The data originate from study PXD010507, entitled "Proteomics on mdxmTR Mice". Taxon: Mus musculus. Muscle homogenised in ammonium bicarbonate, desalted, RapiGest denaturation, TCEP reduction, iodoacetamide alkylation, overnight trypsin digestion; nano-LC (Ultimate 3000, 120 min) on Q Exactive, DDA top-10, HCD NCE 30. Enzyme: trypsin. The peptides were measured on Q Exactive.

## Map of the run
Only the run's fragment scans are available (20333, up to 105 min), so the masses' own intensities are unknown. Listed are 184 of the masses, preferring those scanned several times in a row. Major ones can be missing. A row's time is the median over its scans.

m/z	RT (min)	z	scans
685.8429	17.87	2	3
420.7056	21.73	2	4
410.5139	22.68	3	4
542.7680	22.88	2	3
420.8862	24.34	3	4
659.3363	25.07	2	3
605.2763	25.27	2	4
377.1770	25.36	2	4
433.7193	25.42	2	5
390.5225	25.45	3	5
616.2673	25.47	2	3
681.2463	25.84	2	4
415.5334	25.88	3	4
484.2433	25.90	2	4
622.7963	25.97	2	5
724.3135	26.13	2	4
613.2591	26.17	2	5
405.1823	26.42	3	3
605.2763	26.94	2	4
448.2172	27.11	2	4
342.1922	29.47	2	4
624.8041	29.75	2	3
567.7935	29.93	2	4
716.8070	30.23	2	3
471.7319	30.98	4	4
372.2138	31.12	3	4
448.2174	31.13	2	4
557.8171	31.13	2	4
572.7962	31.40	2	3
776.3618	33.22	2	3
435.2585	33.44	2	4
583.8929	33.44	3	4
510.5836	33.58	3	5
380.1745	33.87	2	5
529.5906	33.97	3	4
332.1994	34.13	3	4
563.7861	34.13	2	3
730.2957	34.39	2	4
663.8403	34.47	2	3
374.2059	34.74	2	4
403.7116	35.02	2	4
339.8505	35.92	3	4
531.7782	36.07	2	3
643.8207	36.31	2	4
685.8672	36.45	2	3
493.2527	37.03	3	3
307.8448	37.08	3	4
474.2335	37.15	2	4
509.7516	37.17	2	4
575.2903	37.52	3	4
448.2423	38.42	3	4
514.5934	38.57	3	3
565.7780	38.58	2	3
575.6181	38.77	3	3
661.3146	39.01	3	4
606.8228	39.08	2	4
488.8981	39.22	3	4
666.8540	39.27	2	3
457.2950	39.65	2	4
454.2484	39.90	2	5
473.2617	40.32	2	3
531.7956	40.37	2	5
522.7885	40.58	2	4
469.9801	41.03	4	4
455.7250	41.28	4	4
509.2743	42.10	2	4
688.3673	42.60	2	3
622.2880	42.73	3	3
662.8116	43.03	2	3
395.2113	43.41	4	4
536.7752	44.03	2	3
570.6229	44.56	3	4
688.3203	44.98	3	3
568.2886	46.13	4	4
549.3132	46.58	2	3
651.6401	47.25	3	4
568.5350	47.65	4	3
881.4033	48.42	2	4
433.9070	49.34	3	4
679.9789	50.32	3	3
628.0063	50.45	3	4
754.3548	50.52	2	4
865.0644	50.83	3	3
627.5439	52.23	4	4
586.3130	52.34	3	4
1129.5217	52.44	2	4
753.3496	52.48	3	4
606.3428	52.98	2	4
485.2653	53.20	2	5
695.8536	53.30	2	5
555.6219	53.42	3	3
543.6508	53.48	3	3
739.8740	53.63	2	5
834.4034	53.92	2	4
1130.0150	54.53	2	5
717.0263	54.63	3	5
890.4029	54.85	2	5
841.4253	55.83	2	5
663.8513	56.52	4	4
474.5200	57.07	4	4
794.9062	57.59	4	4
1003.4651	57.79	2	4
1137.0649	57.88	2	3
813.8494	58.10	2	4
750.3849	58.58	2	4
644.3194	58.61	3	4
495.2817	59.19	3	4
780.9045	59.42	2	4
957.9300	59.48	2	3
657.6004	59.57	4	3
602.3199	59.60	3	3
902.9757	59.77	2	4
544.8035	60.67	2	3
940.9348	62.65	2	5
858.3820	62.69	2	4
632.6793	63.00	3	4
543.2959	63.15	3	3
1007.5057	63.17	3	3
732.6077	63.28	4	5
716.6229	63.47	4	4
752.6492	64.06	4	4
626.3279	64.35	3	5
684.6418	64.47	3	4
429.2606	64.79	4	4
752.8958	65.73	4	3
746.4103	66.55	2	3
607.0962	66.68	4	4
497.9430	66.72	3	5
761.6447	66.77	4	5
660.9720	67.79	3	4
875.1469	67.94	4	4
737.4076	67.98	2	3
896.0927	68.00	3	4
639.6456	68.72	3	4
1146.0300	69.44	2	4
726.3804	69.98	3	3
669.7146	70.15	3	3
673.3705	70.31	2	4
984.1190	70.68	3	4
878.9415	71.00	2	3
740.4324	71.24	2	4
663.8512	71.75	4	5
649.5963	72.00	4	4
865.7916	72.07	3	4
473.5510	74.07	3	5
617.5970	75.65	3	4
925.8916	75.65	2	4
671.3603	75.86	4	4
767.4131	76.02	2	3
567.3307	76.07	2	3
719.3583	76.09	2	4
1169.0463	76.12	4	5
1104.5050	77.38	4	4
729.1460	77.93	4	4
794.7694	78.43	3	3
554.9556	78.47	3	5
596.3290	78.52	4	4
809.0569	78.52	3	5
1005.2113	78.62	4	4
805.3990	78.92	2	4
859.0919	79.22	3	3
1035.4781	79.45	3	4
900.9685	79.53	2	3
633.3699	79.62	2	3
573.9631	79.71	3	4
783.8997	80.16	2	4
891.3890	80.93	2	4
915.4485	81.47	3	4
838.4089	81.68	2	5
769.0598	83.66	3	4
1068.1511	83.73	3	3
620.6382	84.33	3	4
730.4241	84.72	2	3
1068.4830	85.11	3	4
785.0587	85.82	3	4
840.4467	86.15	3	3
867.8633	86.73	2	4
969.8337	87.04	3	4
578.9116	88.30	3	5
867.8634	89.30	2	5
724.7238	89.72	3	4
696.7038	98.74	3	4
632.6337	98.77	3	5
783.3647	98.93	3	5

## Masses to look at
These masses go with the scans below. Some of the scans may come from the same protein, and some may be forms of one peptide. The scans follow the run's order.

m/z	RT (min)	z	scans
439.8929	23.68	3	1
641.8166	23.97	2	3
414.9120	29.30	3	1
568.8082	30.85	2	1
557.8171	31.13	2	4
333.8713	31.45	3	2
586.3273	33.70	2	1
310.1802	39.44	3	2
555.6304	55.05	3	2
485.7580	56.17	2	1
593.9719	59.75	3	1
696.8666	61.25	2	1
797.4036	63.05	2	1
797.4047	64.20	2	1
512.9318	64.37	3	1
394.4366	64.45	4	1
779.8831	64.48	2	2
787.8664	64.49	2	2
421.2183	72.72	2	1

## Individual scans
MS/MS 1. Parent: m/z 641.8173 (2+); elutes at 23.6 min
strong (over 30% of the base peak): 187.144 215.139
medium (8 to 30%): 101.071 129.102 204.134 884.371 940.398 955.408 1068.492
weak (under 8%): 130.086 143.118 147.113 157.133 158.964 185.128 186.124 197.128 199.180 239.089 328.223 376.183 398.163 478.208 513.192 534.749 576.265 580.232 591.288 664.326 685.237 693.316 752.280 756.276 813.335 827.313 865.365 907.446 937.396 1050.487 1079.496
Assignments: y1-H2O at 129.102, y1-NH3 at 130.086, y1 at 147.113, LA-CO internal at 157.133, LA internal at 185.128, y2-H2O at 186.124, a2 at 187.144, b2-H2O at 197.128, y2 at 204.134, b2 at 215.139, b3 at 328.223, y4 at 376.183, y8-H2O²⁺ at 398.163, y10²⁺ at 478.208, y5 at 513.192, y11²⁺ at 534.749, y12²⁺ at 591.288, y8 at 813.335, y9 at 884.371, b9 at 907.446, y10-H2O at 937.396, y10 at 955.408, y11-H2O at 1050.487, y11 at 1068.492, b11 at 1079.496
Best hit: TLLAAGDKDGDGK plus a sodium ion in place of a proton (+21.982 Da), site not determined (high)
Protein: Parvalbumin alpha (Pvalb, P32848)

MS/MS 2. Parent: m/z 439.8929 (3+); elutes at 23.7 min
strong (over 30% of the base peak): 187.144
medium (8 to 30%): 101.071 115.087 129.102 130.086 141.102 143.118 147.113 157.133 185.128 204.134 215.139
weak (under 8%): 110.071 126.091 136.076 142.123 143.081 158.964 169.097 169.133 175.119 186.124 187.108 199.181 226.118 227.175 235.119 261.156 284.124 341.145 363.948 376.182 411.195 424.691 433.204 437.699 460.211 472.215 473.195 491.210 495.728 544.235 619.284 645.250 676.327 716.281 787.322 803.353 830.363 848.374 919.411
Compared with scan 1, the neutral mass is about 35.04 Da heavier. The peaks in common include scan 1's b2, y1, y2 and y4. Shifted by that mass, divided by the ion's charge: that scan's y8 to 848.374, y9 to 919.411, y10²⁺ to 495.728.
Assignments: AA-CO internal at 115.087, y1-H2O at 129.102, y1-NH3 at 130.086, AA internal at 143.081, y1 at 147.113, LA-CO internal at 157.133, LA internal at 185.128, y2-H2O at 186.124, y2-NH3 at 187.108, a2 at 187.144, LL-CO internal at 199.181, y2 at 204.134, b2 at 215.139, LL internal at 227.175, y4 at 376.182, y8²⁺ at 424.691, y9²⁺ at 460.211, y5-H2O at 473.195, y5 at 491.210, y10²⁺ at 495.728, y6 at 676.327, y8-H2O at 830.363, y8 at 848.374, y9 at 919.411
Best hit: TLLAAGDK[Carbamidomethyl]DGDGK (low) or TLLAAGD[Carbamidomethyl]KDGDGK (very low) or TLLAAGDKDGD[Carbamidomethyl]GK (very low)
Positional isomers that this scan does not fully resolve.
Protein: Parvalbumin alpha (Pvalb, P32848), if the peptide is right

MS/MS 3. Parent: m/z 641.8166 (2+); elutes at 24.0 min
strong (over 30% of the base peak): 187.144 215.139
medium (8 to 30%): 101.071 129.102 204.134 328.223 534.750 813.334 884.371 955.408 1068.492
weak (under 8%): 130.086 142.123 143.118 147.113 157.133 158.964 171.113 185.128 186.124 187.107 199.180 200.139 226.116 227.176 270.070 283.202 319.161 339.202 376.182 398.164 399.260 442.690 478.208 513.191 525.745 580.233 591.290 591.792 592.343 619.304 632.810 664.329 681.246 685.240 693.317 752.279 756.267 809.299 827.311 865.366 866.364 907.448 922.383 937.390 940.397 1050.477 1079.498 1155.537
The same precursor as scan 1 and at about the same time. A modification may sit on another residue here, which would move the fragments between the two sites. The peaks in common include scan 1's y4, y8, y9, y10, y10²⁺, y11, y11²⁺ and y12²⁺.
Assignments: y1-H2O at 129.102, y1-NH3 at 130.086, y1 at 147.113, LA-CO internal at 157.133, LA internal at 185.128, y2-H2O at 186.124, y2-NH3 at 187.107, a2 at 187.144, LL-CO internal at 199.180, y2 at 204.134, b2 at 215.139, LL internal at 227.176, y3 at 319.161, b3 at 328.223, y4 at 376.182, y8-H2O²⁺ at 398.164, b4 at 399.260, y9²⁺ at 442.690, y10²⁺ at 478.208, y11-H2O²⁺ at 525.745, y11²⁺ at 534.750, y12²⁺ at 591.290, y12²⁺ M+1 at 591.792, y6 at 619.304, precursor-H2O²⁺ at 632.810, b7 at 664.329, y8 at 813.334, y9-H2O at 866.364, y9 at 884.371, b9 at 907.448, y10-H2O at 937.390, y10 at 955.408, y11-H2O at 1050.477, y11 at 1068.492, b11 at 1079.498
Best hit: TLLAAGDKDGDGK + a sodium ion in place of a proton (+21.982 Da) (site open) (high)
Protein: Parvalbumin alpha (Pvalb, P32848)

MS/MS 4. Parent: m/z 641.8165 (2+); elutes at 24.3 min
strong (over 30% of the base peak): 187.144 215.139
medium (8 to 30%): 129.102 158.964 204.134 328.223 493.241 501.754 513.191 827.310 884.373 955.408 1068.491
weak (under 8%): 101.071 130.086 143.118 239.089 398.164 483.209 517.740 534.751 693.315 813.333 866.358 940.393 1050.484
The same precursor as scan 3 and at about the same time. A modification may sit on another residue here, which would move the fragments between the two sites. The peaks in common include scan 3's b2, b3, y2, y8, y9, y10, y11 and y11²⁺.
Assignments: y1-H2O at 129.102, y1-NH3 at 130.086, a2 at 187.144, y2 at 204.134, b2 at 215.139, b3 at 328.223, y4 at 398.164, y5 at 513.191, y11²⁺ at 534.751, y8 at 813.333, y9-H2O at 866.358, y9 at 884.373, y10 at 955.408, y11-H2O at 1050.484, y11 at 1068.491
Best hit: TLLAAGDKDGDGK, carrying a sodium ion in place of a proton (+21.982 Da) at an undetermined site (high)
Protein: Parvalbumin alpha (Pvalb, P32848)

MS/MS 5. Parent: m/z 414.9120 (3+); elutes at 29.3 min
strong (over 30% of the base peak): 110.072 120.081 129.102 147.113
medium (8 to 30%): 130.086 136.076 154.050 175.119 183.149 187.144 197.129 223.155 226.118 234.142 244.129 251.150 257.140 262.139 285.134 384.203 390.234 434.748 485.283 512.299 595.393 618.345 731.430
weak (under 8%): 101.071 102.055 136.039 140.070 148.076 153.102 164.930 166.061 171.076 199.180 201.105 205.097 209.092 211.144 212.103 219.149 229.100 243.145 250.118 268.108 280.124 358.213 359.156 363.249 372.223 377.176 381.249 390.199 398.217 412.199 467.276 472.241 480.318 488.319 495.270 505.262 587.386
Assignments: H immonium at 110.072, F immonium at 120.081, y1-H2O at 129.102, y1-NH3 at 130.086, y1 at 147.113, b2-NH3 at 211.144, y2-H2O at 244.129, y2 at 262.139, b3-NH3 at 358.213, DKD internal at 359.156, y3-H2O at 372.223, VFH internal at 384.203, y3 at 390.234, FHI internal at 398.217, y7²⁺ at 434.748, LDKD internal at 472.241, b4-NH3 at 495.270, y4 at 505.262, b4 at 512.299, y5 at 618.345, y6 at 731.430
Best hit: KVFHILDKDK (very high)
Protein: Parvalbumin alpha (Pvalb, P32848)

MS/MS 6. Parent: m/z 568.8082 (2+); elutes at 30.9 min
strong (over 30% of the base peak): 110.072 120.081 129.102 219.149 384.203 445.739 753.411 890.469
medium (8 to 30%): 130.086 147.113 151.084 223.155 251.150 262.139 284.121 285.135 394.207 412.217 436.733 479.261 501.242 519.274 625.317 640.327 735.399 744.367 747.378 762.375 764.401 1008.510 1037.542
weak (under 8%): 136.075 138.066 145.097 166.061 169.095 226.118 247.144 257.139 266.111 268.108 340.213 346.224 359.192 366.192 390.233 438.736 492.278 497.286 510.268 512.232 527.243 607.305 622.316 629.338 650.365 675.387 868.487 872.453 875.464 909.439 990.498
Relative to scan 5, this peptide measures about 106.11 Da lighter. The peaks in common include that scan's y1, y2 and y3.
Assignments: H immonium at 110.072, F immonium at 120.081, y1-H2O at 129.102, y1-NH3 at 130.086, y1 at 147.113, a2 at 219.149, HI-CO internal at 223.155, b2 at 247.144, HI internal at 251.150, FH-CO internal at 257.139, y2 at 262.139, D[Cation:Na]K internal at 266.111, FH internal at 285.135, b3-H2O at 366.192, b3 at 384.203, y3 at 390.233, y7-H2O²⁺ at 436.733, y7²⁺ at 445.739, ILD[Cation:Na]K internal at 492.278, b4 at 497.286, HILD[Cation:Na] internal at 501.242, y8-H2O²⁺ at 510.268, y8²⁺ at 519.274, y4 at 527.243, y5-H2O at 622.316, y5 at 640.327, y6-H2O at 735.399, b6 at 747.378, y6 at 753.411, y7-H2O at 872.453, y7 at 890.469, b8 at 990.498, y8 at 1037.542
Best hit: VFHILDKDK with a sodium ion in place of a proton (+21.982 Da); the site is not settled (high)
Protein: Parvalbumin alpha (Pvalb, P32848)

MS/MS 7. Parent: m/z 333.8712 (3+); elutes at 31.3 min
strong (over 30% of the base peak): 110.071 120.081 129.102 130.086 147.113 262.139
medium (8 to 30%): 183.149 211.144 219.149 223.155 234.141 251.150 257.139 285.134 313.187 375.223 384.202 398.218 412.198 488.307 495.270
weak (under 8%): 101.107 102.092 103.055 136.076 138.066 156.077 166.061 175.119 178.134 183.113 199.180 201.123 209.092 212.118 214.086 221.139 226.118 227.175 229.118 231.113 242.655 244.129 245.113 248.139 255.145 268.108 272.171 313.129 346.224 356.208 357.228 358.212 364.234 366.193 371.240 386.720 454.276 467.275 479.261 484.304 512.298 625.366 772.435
Against scan 5, the neutral mass is about 243.12 Da lighter. The peaks in common include that scan's b4, y1 and y2. Moved by the same mass, divided by the ion's charge: scan 5's y5 to 375.223 (y3 here), y6 to 488.307 (y4 here), y7²⁺ to 313.187 (y5²⁺ here).
Assignments: a1 at 101.107, H immonium at 110.071, F immonium at 120.081, y1-H2O at 129.102, y1-NH3 at 130.086, y1 at 147.113, IL-CO internal at 199.180, LD-CO internal at 201.123, b2-NH3 at 211.144, HI-CO internal at 223.155, IL internal at 227.175, LD internal at 229.118, y2-H2O at 244.129, y2-NH3 at 245.113, b4-NH3²⁺ at 248.139, HI internal at 251.150, FH-CO internal at 257.139, y2 at 262.139, FH internal at 285.134, y5²⁺ at 313.187, b3-H2O at 357.228, b3-NH3 at 358.212, HIL internal at 364.234, y3 at 375.223, VFH internal at 384.202, y6²⁺ at 386.720, FHI internal at 398.218, HILD internal at 479.261, a4 at 484.304, y4 at 488.307, b4-NH3 at 495.270, b4 at 512.298, y5 at 625.366, y6 at 772.435
Best hit: KVFHILDK (very high)
Protein: Parvalbumin alpha (Pvalb, P32848)

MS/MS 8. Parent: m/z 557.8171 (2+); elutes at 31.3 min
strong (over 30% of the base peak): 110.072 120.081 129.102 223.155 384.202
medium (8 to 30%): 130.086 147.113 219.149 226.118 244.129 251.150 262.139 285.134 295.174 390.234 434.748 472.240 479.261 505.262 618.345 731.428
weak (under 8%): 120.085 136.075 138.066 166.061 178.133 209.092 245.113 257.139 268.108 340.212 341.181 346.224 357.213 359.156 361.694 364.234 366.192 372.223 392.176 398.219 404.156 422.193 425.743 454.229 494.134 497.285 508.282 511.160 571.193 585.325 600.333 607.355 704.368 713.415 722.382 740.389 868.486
Relative to scan 6, the neutral mass is about 21.98 Da lighter. Shared peaks include that scan's b3, b4, y1, y2 and y3. Shifted by that mass, divided by the ion's charge: scan 6's y4 to 505.262, y5 to 618.345, y6 to 731.428, y7 to 868.486, y7²⁺ to 434.748.
Assignments: H immonium at 110.072, F immonium at 120.081, y1-H2O at 129.102, y1-NH3 at 130.086, y1 at 147.113, a2 at 219.149, HI-CO internal at 223.155, y2-H2O at 244.129, y2-NH3 at 245.113, HI internal at 251.150, FH-CO internal at 257.139, y2 at 262.139, FH internal at 285.134, y6-H2O²⁺ at 357.213, DKD internal at 359.156, HIL internal at 364.234, b3-H2O at 366.192, y3-H2O at 372.223, b3 at 384.202, y3 at 390.234, FHI internal at 398.219, y7-H2O²⁺ at 425.743, y7²⁺ at 434.748, LDKD internal at 472.240, HILD internal at 479.261, b4 at 497.285, y4 at 505.262, y8²⁺ at 508.282, y5-H2O at 600.333, y5 at 618.345, y6-H2O at 713.415, y6 at 731.428, y7 at 868.486
Best hit: VFHILDKDK (very high)
Protein: Parvalbumin alpha (Pvalb, P32848)

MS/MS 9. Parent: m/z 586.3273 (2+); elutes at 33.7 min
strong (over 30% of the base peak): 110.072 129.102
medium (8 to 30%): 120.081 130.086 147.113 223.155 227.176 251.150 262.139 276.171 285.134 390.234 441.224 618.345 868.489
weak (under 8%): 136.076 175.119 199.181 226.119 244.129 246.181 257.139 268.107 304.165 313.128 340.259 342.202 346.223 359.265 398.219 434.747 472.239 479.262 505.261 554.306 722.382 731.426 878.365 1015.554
Against scan 8, this peptide measures about 57.02 Da heavier. The peaks in common include that scan's y1, y2, y3, y4, y5, y6, y7 and y7²⁺. Shifted by that mass: scan 8's b3 to 441.224, b4 to 554.306.
Assignments: H immonium at 110.072, F immonium at 120.081, a1 at 129.102, y1-NH3 at 130.086, y1 at 147.113, IL-CO internal at 199.181, HI-CO internal at 223.155, IL internal at 227.176, y2-H2O at 244.129, HI internal at 251.150, FH-CO internal at 257.139, y2 at 262.139, a2 at 276.171, FH internal at 285.134, b2 at 304.165, ILD internal at 342.202, y3 at 390.234, FHI internal at 398.219, y7²⁺ at 434.747, b3 at 441.224, LDKD internal at 472.239, HILD internal at 479.262, y4 at 505.261, b4 at 554.306, y5 at 618.345, y6 at 731.426, y7 at 868.489, y8 at 1015.554
Best hit: [Carbamidomethyl]-VFHILDKDK (high)
Protein: Parvalbumin alpha (Pvalb, P32848)

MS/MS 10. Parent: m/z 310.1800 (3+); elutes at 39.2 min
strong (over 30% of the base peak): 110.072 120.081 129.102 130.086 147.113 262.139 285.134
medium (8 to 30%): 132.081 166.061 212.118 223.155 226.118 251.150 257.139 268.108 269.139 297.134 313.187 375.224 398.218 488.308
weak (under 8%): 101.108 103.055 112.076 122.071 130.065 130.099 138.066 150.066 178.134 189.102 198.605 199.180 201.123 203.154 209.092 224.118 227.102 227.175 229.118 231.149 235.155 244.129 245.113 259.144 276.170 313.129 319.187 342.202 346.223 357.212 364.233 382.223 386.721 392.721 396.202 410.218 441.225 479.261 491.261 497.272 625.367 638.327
Relative to scan 7, this peptide measures about 71.07 Da lighter. Shared peaks include that scan's y1, y2, y3, y4, y5, y5²⁺ and y6²⁺. Shifted by that mass: that scan's b4 to 441.225 (b3 here).
Assignments: K immonium at 101.108, H immonium at 110.072, F immonium at 120.081, a1 at 129.102, y1-NH3 at 130.086, y1 at 147.113, IL-CO internal at 199.180, LD-CO internal at 201.123, HI-CO internal at 223.155, IL internal at 227.175, LD internal at 229.118, y2-H2O at 244.129, y2-NH3 at 245.113, HI internal at 251.150, FH-CO internal at 257.139, y2 at 262.139, a2 at 276.170, FH internal at 285.134, y5²⁺ at 313.187, ILD internal at 342.202, y3-H2O at 357.212, HIL internal at 364.233, y3 at 375.224, y6²⁺ at 386.721, FHI internal at 398.218, b3 at 441.225, HILD internal at 479.261, y4 at 488.308, y5 at 625.367
Best hit: [Carbamidomethyl]-VFHILDK (high)
Protein: Parvalbumin alpha (Pvalb, P32848)

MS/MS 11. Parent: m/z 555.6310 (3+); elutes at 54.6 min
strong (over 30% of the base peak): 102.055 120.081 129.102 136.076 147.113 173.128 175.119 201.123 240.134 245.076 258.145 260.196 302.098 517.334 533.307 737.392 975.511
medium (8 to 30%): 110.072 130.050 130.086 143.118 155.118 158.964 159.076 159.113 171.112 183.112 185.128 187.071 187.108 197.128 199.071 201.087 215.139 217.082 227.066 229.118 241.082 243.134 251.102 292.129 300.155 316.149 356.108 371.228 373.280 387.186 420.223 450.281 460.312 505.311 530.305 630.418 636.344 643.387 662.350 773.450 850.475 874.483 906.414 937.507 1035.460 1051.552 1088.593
Assignments: E immonium at 102.055, F immonium at 120.081, y1-H2O at 129.102, y1-NH3 at 130.086, y1 at 147.113, LGS-H2O internal at 240.134, LGS internal at 258.145, y2 at 260.196, SGF internal at 292.129, ELG internal at 300.155, y7-H2O²⁺ at 371.228, y3 at 373.280, ELGS internal at 387.186, b4 at 420.223, y4 at 460.312, a5 at 505.311, y5 at 517.334, b5 at 533.307, y6 at 630.418, b6 at 662.350, y8 at 874.483, b8 at 906.414, b9 at 1035.460
Best hit: KSGFIEEDELGSILK (very high)
Protein: Parvalbumin alpha (Pvalb, P32848)

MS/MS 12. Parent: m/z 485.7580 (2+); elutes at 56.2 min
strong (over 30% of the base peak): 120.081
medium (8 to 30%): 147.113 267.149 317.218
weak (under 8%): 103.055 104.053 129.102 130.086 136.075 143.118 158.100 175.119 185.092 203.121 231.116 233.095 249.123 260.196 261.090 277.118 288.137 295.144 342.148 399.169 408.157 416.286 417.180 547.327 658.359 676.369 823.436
Assignments: M immonium at 104.053, F immonium at 120.081, y1-H2O at 129.102, y1-NH3 at 130.086, y1 at 147.113, MV-CO internal at 203.121, MV internal at 231.116, Q[Deamidated]M-CO internal at 233.095, FQ[Deamidated]-CO internal at 249.123, y2 at 260.196, Q[Deamidated]M internal at 261.090, a2 at 267.149, FQ[Deamidated] internal at 277.118, MVG internal at 288.137, b2 at 295.144, y3 at 317.218, FQ[Deamidated]M internal at 408.157, y4 at 416.286, Q[Deamidated]MVG internal at 417.180, y5 at 547.327, y6 at 676.369, y7 at 823.436
Best hit: FFQ[Deamidated]MVGLK (very high)
Protein: Parvalbumin alpha (Pvalb, P32848)

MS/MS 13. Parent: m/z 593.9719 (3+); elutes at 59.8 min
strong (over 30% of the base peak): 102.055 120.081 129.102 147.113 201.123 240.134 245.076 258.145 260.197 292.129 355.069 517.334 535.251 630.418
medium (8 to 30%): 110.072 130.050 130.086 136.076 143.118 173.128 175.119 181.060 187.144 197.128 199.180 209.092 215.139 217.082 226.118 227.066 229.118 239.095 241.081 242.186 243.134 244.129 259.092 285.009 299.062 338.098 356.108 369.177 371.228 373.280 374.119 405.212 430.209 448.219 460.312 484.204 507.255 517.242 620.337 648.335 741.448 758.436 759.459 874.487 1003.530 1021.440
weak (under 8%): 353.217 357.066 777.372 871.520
Against scan 11, this peptide measures about 115.02 Da heavier. Shared peaks include scan 11's y1, y2, y3, y4, y5, y6 and y8. Shifted by that mass: that scan's b4 to 535.251 (b5 here), b5 to 648.335 (b6 here), b6 to 777.372 (b7 here), b8 to 1021.440 (b9 here).
Assignments: E immonium at 102.055, F immonium at 120.081, y1-H2O at 129.102, y1-NH3 at 130.086, y1 at 147.113, SI-CO internal at 173.128, y3²⁺ at 187.144, SI internal at 201.123, IE-CO internal at 215.139, ED-CO internal at 217.082, b2-H2O at 226.118, ED-H2O internal at 227.066, LGS-H2O internal at 240.134, EE-H2O internal at 241.081, y2-H2O at 242.186, IE internal at 243.134, b2 at 244.129, ED internal at 245.076, LGS internal at 258.145, EE internal at 259.092, y2 at 260.197, SGF internal at 292.129, EED-H2O internal at 356.108, y7-H2O²⁺ at 371.228, y3 at 373.280, EED internal at 374.119, SGFI internal at 405.212, y4 at 460.312, a5 at 507.255, b5-H2O at 517.242, y5 at 517.334, b5 at 535.251, a6 at 620.337, y6 at 630.418, b6 at 648.335, y7-H2O at 741.448, y7 at 759.459, b7 at 777.372, y8 at 874.487, y9 at 1003.530, b9 at 1021.440
Best hit: DKSGFIEEDELGSILK (very high)
Protein: Parvalbumin alpha (Pvalb, P32848)

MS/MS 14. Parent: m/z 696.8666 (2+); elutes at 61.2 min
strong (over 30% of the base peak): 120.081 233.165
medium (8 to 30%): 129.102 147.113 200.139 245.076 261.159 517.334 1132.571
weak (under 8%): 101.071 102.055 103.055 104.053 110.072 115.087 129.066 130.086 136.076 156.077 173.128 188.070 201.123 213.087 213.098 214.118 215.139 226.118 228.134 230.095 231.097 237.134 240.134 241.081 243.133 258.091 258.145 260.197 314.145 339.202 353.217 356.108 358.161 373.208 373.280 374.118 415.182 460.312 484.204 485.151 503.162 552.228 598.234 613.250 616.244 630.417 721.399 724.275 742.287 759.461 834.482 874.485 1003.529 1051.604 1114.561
Relative to scan 11, this peptide measures about 272.15 Da lighter. Recurring here: that scan's y1, y2, y3, y4, y5, y6 and y8. Moved by the same mass: scan 11's b5 to 261.159 (b2 here).
Assignments: E immonium at 102.055, F immonium at 120.081, y1-H2O at 129.102, y1-NH3 at 130.086, y1 at 147.113, SI-CO internal at 173.128, SI internal at 201.123, IE-CO internal at 215.139, a2 at 233.165, LGS-H2O internal at 240.134, IE internal at 243.133, ED internal at 245.076, LGS internal at 258.145, y2 at 260.197, b2 at 261.159, EED-H2O internal at 356.108, DEL internal at 358.161, y3 at 373.280, EED internal at 374.118, DELG internal at 415.182, y4 at 460.312, EEDE internal at 503.162, y5 at 517.334, y6 at 630.417, y7 at 759.461, y8 at 874.485, y9 at 1003.529, y10-H2O at 1114.561, y10 at 1132.571
Best hit: FIEEDELGSILK (very high)
Protein: Parvalbumin alpha (Pvalb, P32848)

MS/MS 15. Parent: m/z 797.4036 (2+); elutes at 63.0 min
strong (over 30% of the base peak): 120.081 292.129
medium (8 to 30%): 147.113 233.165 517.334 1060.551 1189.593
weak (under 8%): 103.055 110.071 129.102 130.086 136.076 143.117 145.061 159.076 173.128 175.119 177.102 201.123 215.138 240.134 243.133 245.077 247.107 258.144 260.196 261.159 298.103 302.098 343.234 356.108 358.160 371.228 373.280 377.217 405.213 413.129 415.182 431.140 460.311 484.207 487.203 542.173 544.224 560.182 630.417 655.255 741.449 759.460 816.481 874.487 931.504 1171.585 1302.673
Assignments: F immonium at 120.081, y1-H2O at 129.102, y1-NH3 at 130.086, b2 at 145.061, y1 at 147.113, SI-CO internal at 173.128, SI internal at 201.123, IE-CO internal at 215.138, FI-CO internal at 233.165, LGS-H2O internal at 240.134, IE internal at 243.133, DE internal at 245.077, LGS internal at 258.144, y2 at 260.196, FI internal at 261.159, b3 at 292.129, E[Carbamidomethyl]D internal at 302.098, DEL internal at 358.160, y7-H2O²⁺ at 371.228, y3 at 373.280, a4 at 377.217, b4 at 405.213, EE[Carbamidomethyl]D-H2O internal at 413.129, DELG internal at 415.182, EE[Carbamidomethyl]D internal at 431.140, y4 at 460.311, y5 at 517.334, IEE[Carbamidomethyl]D internal at 544.224, EE[Carbamidomethyl]DE internal at 560.182, y6 at 630.417, y7-H2O at 741.449, y7 at 759.460, y8 at 874.487, y9 at 1060.551, y10-H2O at 1171.585, y10 at 1189.593, y11 at 1302.673
Best hit: SGFIEE[Carbamidomethyl]DELGSILK (low) or SGFIEED[Carbamidomethyl]ELGSILK (very low)
Positional isomers that this scan does not fully resolve.
Protein: Parvalbumin alpha (Pvalb, P32848), if the peptide is right

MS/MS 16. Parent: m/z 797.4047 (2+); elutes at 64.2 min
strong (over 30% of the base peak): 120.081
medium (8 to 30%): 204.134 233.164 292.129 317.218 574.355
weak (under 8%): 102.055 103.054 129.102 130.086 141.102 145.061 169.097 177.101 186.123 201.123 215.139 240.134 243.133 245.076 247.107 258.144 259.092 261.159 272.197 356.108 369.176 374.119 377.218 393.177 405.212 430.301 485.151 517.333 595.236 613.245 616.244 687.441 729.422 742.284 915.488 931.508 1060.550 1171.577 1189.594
Assignments: no ion series assigned
Best hit: no peptide assigned

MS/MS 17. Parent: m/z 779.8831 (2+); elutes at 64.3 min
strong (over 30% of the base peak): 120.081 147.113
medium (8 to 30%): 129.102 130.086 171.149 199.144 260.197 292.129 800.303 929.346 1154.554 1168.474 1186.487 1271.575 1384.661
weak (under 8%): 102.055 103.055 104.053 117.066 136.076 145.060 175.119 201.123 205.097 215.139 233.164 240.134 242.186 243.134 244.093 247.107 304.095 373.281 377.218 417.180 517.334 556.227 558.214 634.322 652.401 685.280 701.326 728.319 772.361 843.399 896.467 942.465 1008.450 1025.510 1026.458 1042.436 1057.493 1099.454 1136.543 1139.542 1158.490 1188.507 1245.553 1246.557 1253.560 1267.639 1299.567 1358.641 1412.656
Relative to scan 11, this peptide measures about 106.12 Da lighter. Shared peaks include that scan's y1, y2, y3 and y5. Shifted by that mass: that scan's b8 to 800.303 (b7 here), b9 to 929.346 (b8 here).
Assignments: E immonium at 102.055, a2 at 117.066, F immonium at 120.081, y1-H2O at 129.102, y1-NH3 at 130.086, b2 at 145.060, y1 at 147.113, SI internal at 201.123, GF internal at 205.097, EL-CO internal at 215.139, y2-H2O at 242.186, EL internal at 243.134, y2 at 260.197, b3 at 292.129, y3 at 373.281, y5 at 517.334, y11²⁺ at 634.322, b6 at 685.280, b7 at 800.303, b8 at 929.346, b9 at 1042.436, b10 at 1099.454, y10-H2O at 1136.543, y10 at 1154.554, a11 at 1158.490, b11-H2O at 1168.474, b11 at 1186.487, y11 at 1267.639, a12 at 1271.575, b12 at 1299.567, a13 at 1384.661, b13 at 1412.656
Best hit: SGFIEEDELGSILK and a sodium ion in place of a proton (+21.982 Da), position not fixed by the fragments (high)
Protein: Parvalbumin alpha (Pvalb, P32848)

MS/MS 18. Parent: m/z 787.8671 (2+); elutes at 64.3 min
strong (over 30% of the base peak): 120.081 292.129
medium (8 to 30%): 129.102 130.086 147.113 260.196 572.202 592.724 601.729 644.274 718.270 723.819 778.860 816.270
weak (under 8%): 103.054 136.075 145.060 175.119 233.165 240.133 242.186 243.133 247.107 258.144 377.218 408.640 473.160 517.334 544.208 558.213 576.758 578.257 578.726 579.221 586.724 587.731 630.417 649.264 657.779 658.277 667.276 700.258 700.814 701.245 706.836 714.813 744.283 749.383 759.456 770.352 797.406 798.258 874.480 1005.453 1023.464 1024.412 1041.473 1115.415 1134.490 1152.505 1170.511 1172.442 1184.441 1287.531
Compared with scan 17, the neutral mass is about 15.97 Da heavier. The peaks in common include that scan's b2, b3, y1, y2 and y5. Moved by the same mass: scan 17's b6 to 701.245, b7 to 816.270, b10 to 1115.415, y10 to 1170.511.
Assignments: F immonium at 120.081, y1-H2O at 129.102, y1-NH3 at 130.086, b2 at 145.060, y1 at 147.113, LGS-H2O internal at 240.133, y2-H2O at 242.186, EL internal at 243.133, LGS internal at 258.144, y2 at 260.196, b3 at 292.129, y5 at 517.334, a5 at 544.208, b5 at 572.202, y10-H2O²⁺ at 576.758, y6 at 630.417, b6 at 701.245, y12-H2O²⁺ at 706.836, y7 at 759.456, precursor-H2O²⁺ at 778.860, b7-H2O at 798.258, b7 at 816.270, y8 at 874.480, b10 at 1115.415, y10-H2O at 1152.505, y10 at 1170.511, b11-H2O at 1184.441
Best hit: SGFIEEDELGSILK plus a calcium ion in place of two protons (+37.947 Da), site not determined (high)
Protein: Parvalbumin alpha (Pvalb, P32848)

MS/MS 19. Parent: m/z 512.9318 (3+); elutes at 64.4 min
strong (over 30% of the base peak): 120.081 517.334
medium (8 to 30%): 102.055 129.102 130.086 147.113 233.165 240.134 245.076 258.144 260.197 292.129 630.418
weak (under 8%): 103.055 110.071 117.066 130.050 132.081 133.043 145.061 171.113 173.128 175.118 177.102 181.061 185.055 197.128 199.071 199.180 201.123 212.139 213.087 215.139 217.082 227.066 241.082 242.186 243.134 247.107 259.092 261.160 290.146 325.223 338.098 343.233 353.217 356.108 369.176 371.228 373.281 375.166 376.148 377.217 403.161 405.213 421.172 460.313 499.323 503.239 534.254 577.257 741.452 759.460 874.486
Relative to scan 17, this peptide measures about 21.98 Da lighter. Shared peaks include that scan's b2, b3, y1, y2, y3 and y5.
Assignments: E immonium at 102.055, a2 at 117.066, F immonium at 120.081, y1-H2O at 129.102, y1-NH3 at 130.086, b2 at 145.061, y1 at 147.113, LG internal at 171.113, SI-CO internal at 173.128, SI internal at 201.123, IE-CO internal at 215.139, ED-CO internal at 217.082, ED-H2O internal at 227.066, FI-CO internal at 233.165, LGS-H2O internal at 240.134, EE-H2O internal at 241.082, y2-H2O at 242.186, IE internal at 243.134, ED internal at 245.076, LGS internal at 258.144, EE internal at 259.092, y2 at 260.197, FI internal at 261.160, b3 at 292.129, y7-H2O²⁺ at 371.228, y3 at 373.281, a4 at 377.217, b4 at 405.213, y4 at 460.313, y5-H2O at 499.323, y5 at 517.334, b5 at 534.254, y6 at 630.418, y7-H2O at 741.452, y7 at 759.460, y8 at 874.486
Best hit: SGFIEEDELGSILK (very high)
Protein: Parvalbumin alpha (Pvalb, P32848)

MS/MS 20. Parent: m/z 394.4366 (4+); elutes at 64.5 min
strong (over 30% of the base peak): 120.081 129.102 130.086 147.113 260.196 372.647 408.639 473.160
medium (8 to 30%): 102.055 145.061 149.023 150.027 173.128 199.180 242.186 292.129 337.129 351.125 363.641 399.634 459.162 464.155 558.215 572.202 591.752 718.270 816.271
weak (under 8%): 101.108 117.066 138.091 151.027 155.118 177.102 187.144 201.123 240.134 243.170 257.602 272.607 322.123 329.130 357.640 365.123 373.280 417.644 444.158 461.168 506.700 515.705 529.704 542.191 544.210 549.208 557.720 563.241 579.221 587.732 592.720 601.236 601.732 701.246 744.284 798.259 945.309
Same neutral mass as scan 18, at another charge and at about the same time. Recurring here: scan 18's b2, b3, b5, b6, b7, y1 and y2.
Assignments: K immonium at 101.108, E immonium at 102.055, a2 at 117.066, F immonium at 120.081, y1-H2O at 129.102, y1-NH3 at 130.086, b2 at 145.061, y1 at 147.113, y3²⁺ at 187.144, y2-H2O at 242.186, y2-NH3 at 243.170, y2 at 260.196, b3 at 292.129, y3 at 373.280, a5 at 544.210, b5 at 572.202, b6 at 701.246, b7-H2O at 798.259, b7 at 816.271, b8 at 945.309
Best hit: SGFIEEDELGSILK plus a calcium ion in place of two protons (+37.947 Da), site not determined (high)
Protein: Parvalbumin alpha (Pvalb, P32848)

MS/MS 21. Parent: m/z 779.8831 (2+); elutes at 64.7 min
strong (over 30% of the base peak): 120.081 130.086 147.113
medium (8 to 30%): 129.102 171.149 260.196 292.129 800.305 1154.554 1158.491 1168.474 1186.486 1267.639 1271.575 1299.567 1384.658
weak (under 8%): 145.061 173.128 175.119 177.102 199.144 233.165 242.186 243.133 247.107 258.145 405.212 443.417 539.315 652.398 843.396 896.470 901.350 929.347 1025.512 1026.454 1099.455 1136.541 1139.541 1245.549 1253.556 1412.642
Same precursor as scan 17 and at about the same time. A modification may sit on another residue here, which would move the fragments between the two sites. Recurring here: scan 17's b10, b11, b12, b13, y1, y2, y10 and y11.
Assignments: F immonium at 120.081, y1-H2O at 129.102, y1-NH3 at 130.086, b2 at 145.061, y1 at 147.113, y2-H2O at 242.186, IE internal at 243.133, LGS internal at 258.145, y2 at 260.196, b3 at 292.129, b4 at 405.212, b7 at 800.305, y8 at 896.470, a8 at 901.350, b8 at 929.347, y9 at 1025.512, b10 at 1099.455, y10-H2O at 1136.541, y10 at 1154.554, a11 at 1158.491, b11-H2O at 1168.474, b11 at 1186.486, y11 at 1267.639, a12 at 1271.575, b12 at 1299.567, a13 at 1384.658, b13 at 1412.642
Best hit: SGFIEEDELGSILK and a sodium ion in place of a proton (+21.982 Da), position not fixed by the fragments (high)
Protein: Parvalbumin alpha (Pvalb, P32848)

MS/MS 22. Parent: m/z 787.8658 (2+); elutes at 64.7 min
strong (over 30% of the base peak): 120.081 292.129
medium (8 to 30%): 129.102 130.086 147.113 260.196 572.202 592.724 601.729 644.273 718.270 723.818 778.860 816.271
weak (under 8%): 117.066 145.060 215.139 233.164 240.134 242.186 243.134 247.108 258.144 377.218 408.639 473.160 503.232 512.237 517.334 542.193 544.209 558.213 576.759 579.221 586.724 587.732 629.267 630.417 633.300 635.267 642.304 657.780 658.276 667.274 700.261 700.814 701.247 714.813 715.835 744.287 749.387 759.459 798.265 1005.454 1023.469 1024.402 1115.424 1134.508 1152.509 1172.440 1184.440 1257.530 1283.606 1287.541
Assignments: no ion series assigned
Best hit: no confident match

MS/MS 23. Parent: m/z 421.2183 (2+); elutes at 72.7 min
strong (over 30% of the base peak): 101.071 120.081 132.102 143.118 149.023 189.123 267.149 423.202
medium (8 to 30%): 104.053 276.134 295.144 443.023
Assignments: Q immonium at 101.071, M immonium at 104.053, F immonium at 120.081, y1 at 132.102, y2 at 189.123, a2 at 267.149, FQ internal at 276.134, b2 at 295.144, b3 at 423.202
Best hit: FFQMVGL (very high)
Protein: Parvalbumin alpha (Pvalb, P32848)

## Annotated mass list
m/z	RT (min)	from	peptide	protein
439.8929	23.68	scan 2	TLLAAGDK[Carbamidomethyl]DGDGK (uncertain)	Pvalb, if the peptide is right
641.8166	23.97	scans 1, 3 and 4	TLLAAGDKDGDGK plus a sodium ion in place of a proton (+21.982 Da), site not determined	Pvalb
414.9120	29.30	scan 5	KVFHILDKDK	Pvalb
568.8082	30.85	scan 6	VFHILDKDK + a sodium ion in place of a proton (+21.982 Da) (site open)	Pvalb
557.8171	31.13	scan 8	VFHILDKDK	Pvalb
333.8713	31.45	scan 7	KVFHILDK	Pvalb
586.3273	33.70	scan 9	[Carbamidomethyl]-VFHILDKDK	Pvalb
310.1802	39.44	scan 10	[Carbamidomethyl]-VFHILDK	Pvalb
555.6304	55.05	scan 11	KSGFIEEDELGSILK	Pvalb
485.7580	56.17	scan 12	FFQ[Deamidated]MVGLK	Pvalb
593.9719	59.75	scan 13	DKSGFIEEDELGSILK	Pvalb
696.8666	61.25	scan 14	FIEEDELGSILK	Pvalb
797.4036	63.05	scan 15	SGFIEE[Carbamidomethyl]DELGSILK (only a guess)	Pvalb, if the peptide is right
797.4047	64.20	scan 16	unknown	-
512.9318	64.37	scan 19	SGFIEEDELGSILK	Pvalb
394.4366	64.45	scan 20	SGFIEEDELGSILK + a calcium ion in place of two protons (+37.947 Da) (site open)	Pvalb
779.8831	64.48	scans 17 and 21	SGFIEEDELGSILK + a sodium ion in place of a proton (+21.982 Da) (site open)	Pvalb
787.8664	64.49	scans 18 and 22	SGFIEEDELGSILK plus a calcium ion in place of two protons (+37.947 Da), site not determined	Pvalb
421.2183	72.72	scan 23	FFQMVGL	Pvalb

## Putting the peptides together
- Scans 1, 3, 4, 5, 6, 7, 8, 9, 10, 11, 12, 13, 14, 17, 18, 19, 20, 21 and 23: 11 peptides of Parvalbumin alpha (Pvalb, P32848). These scans cover residues 30-37, 46-69 and 85-97 of its 110 residues. Scans 2 and 15 may belong here too.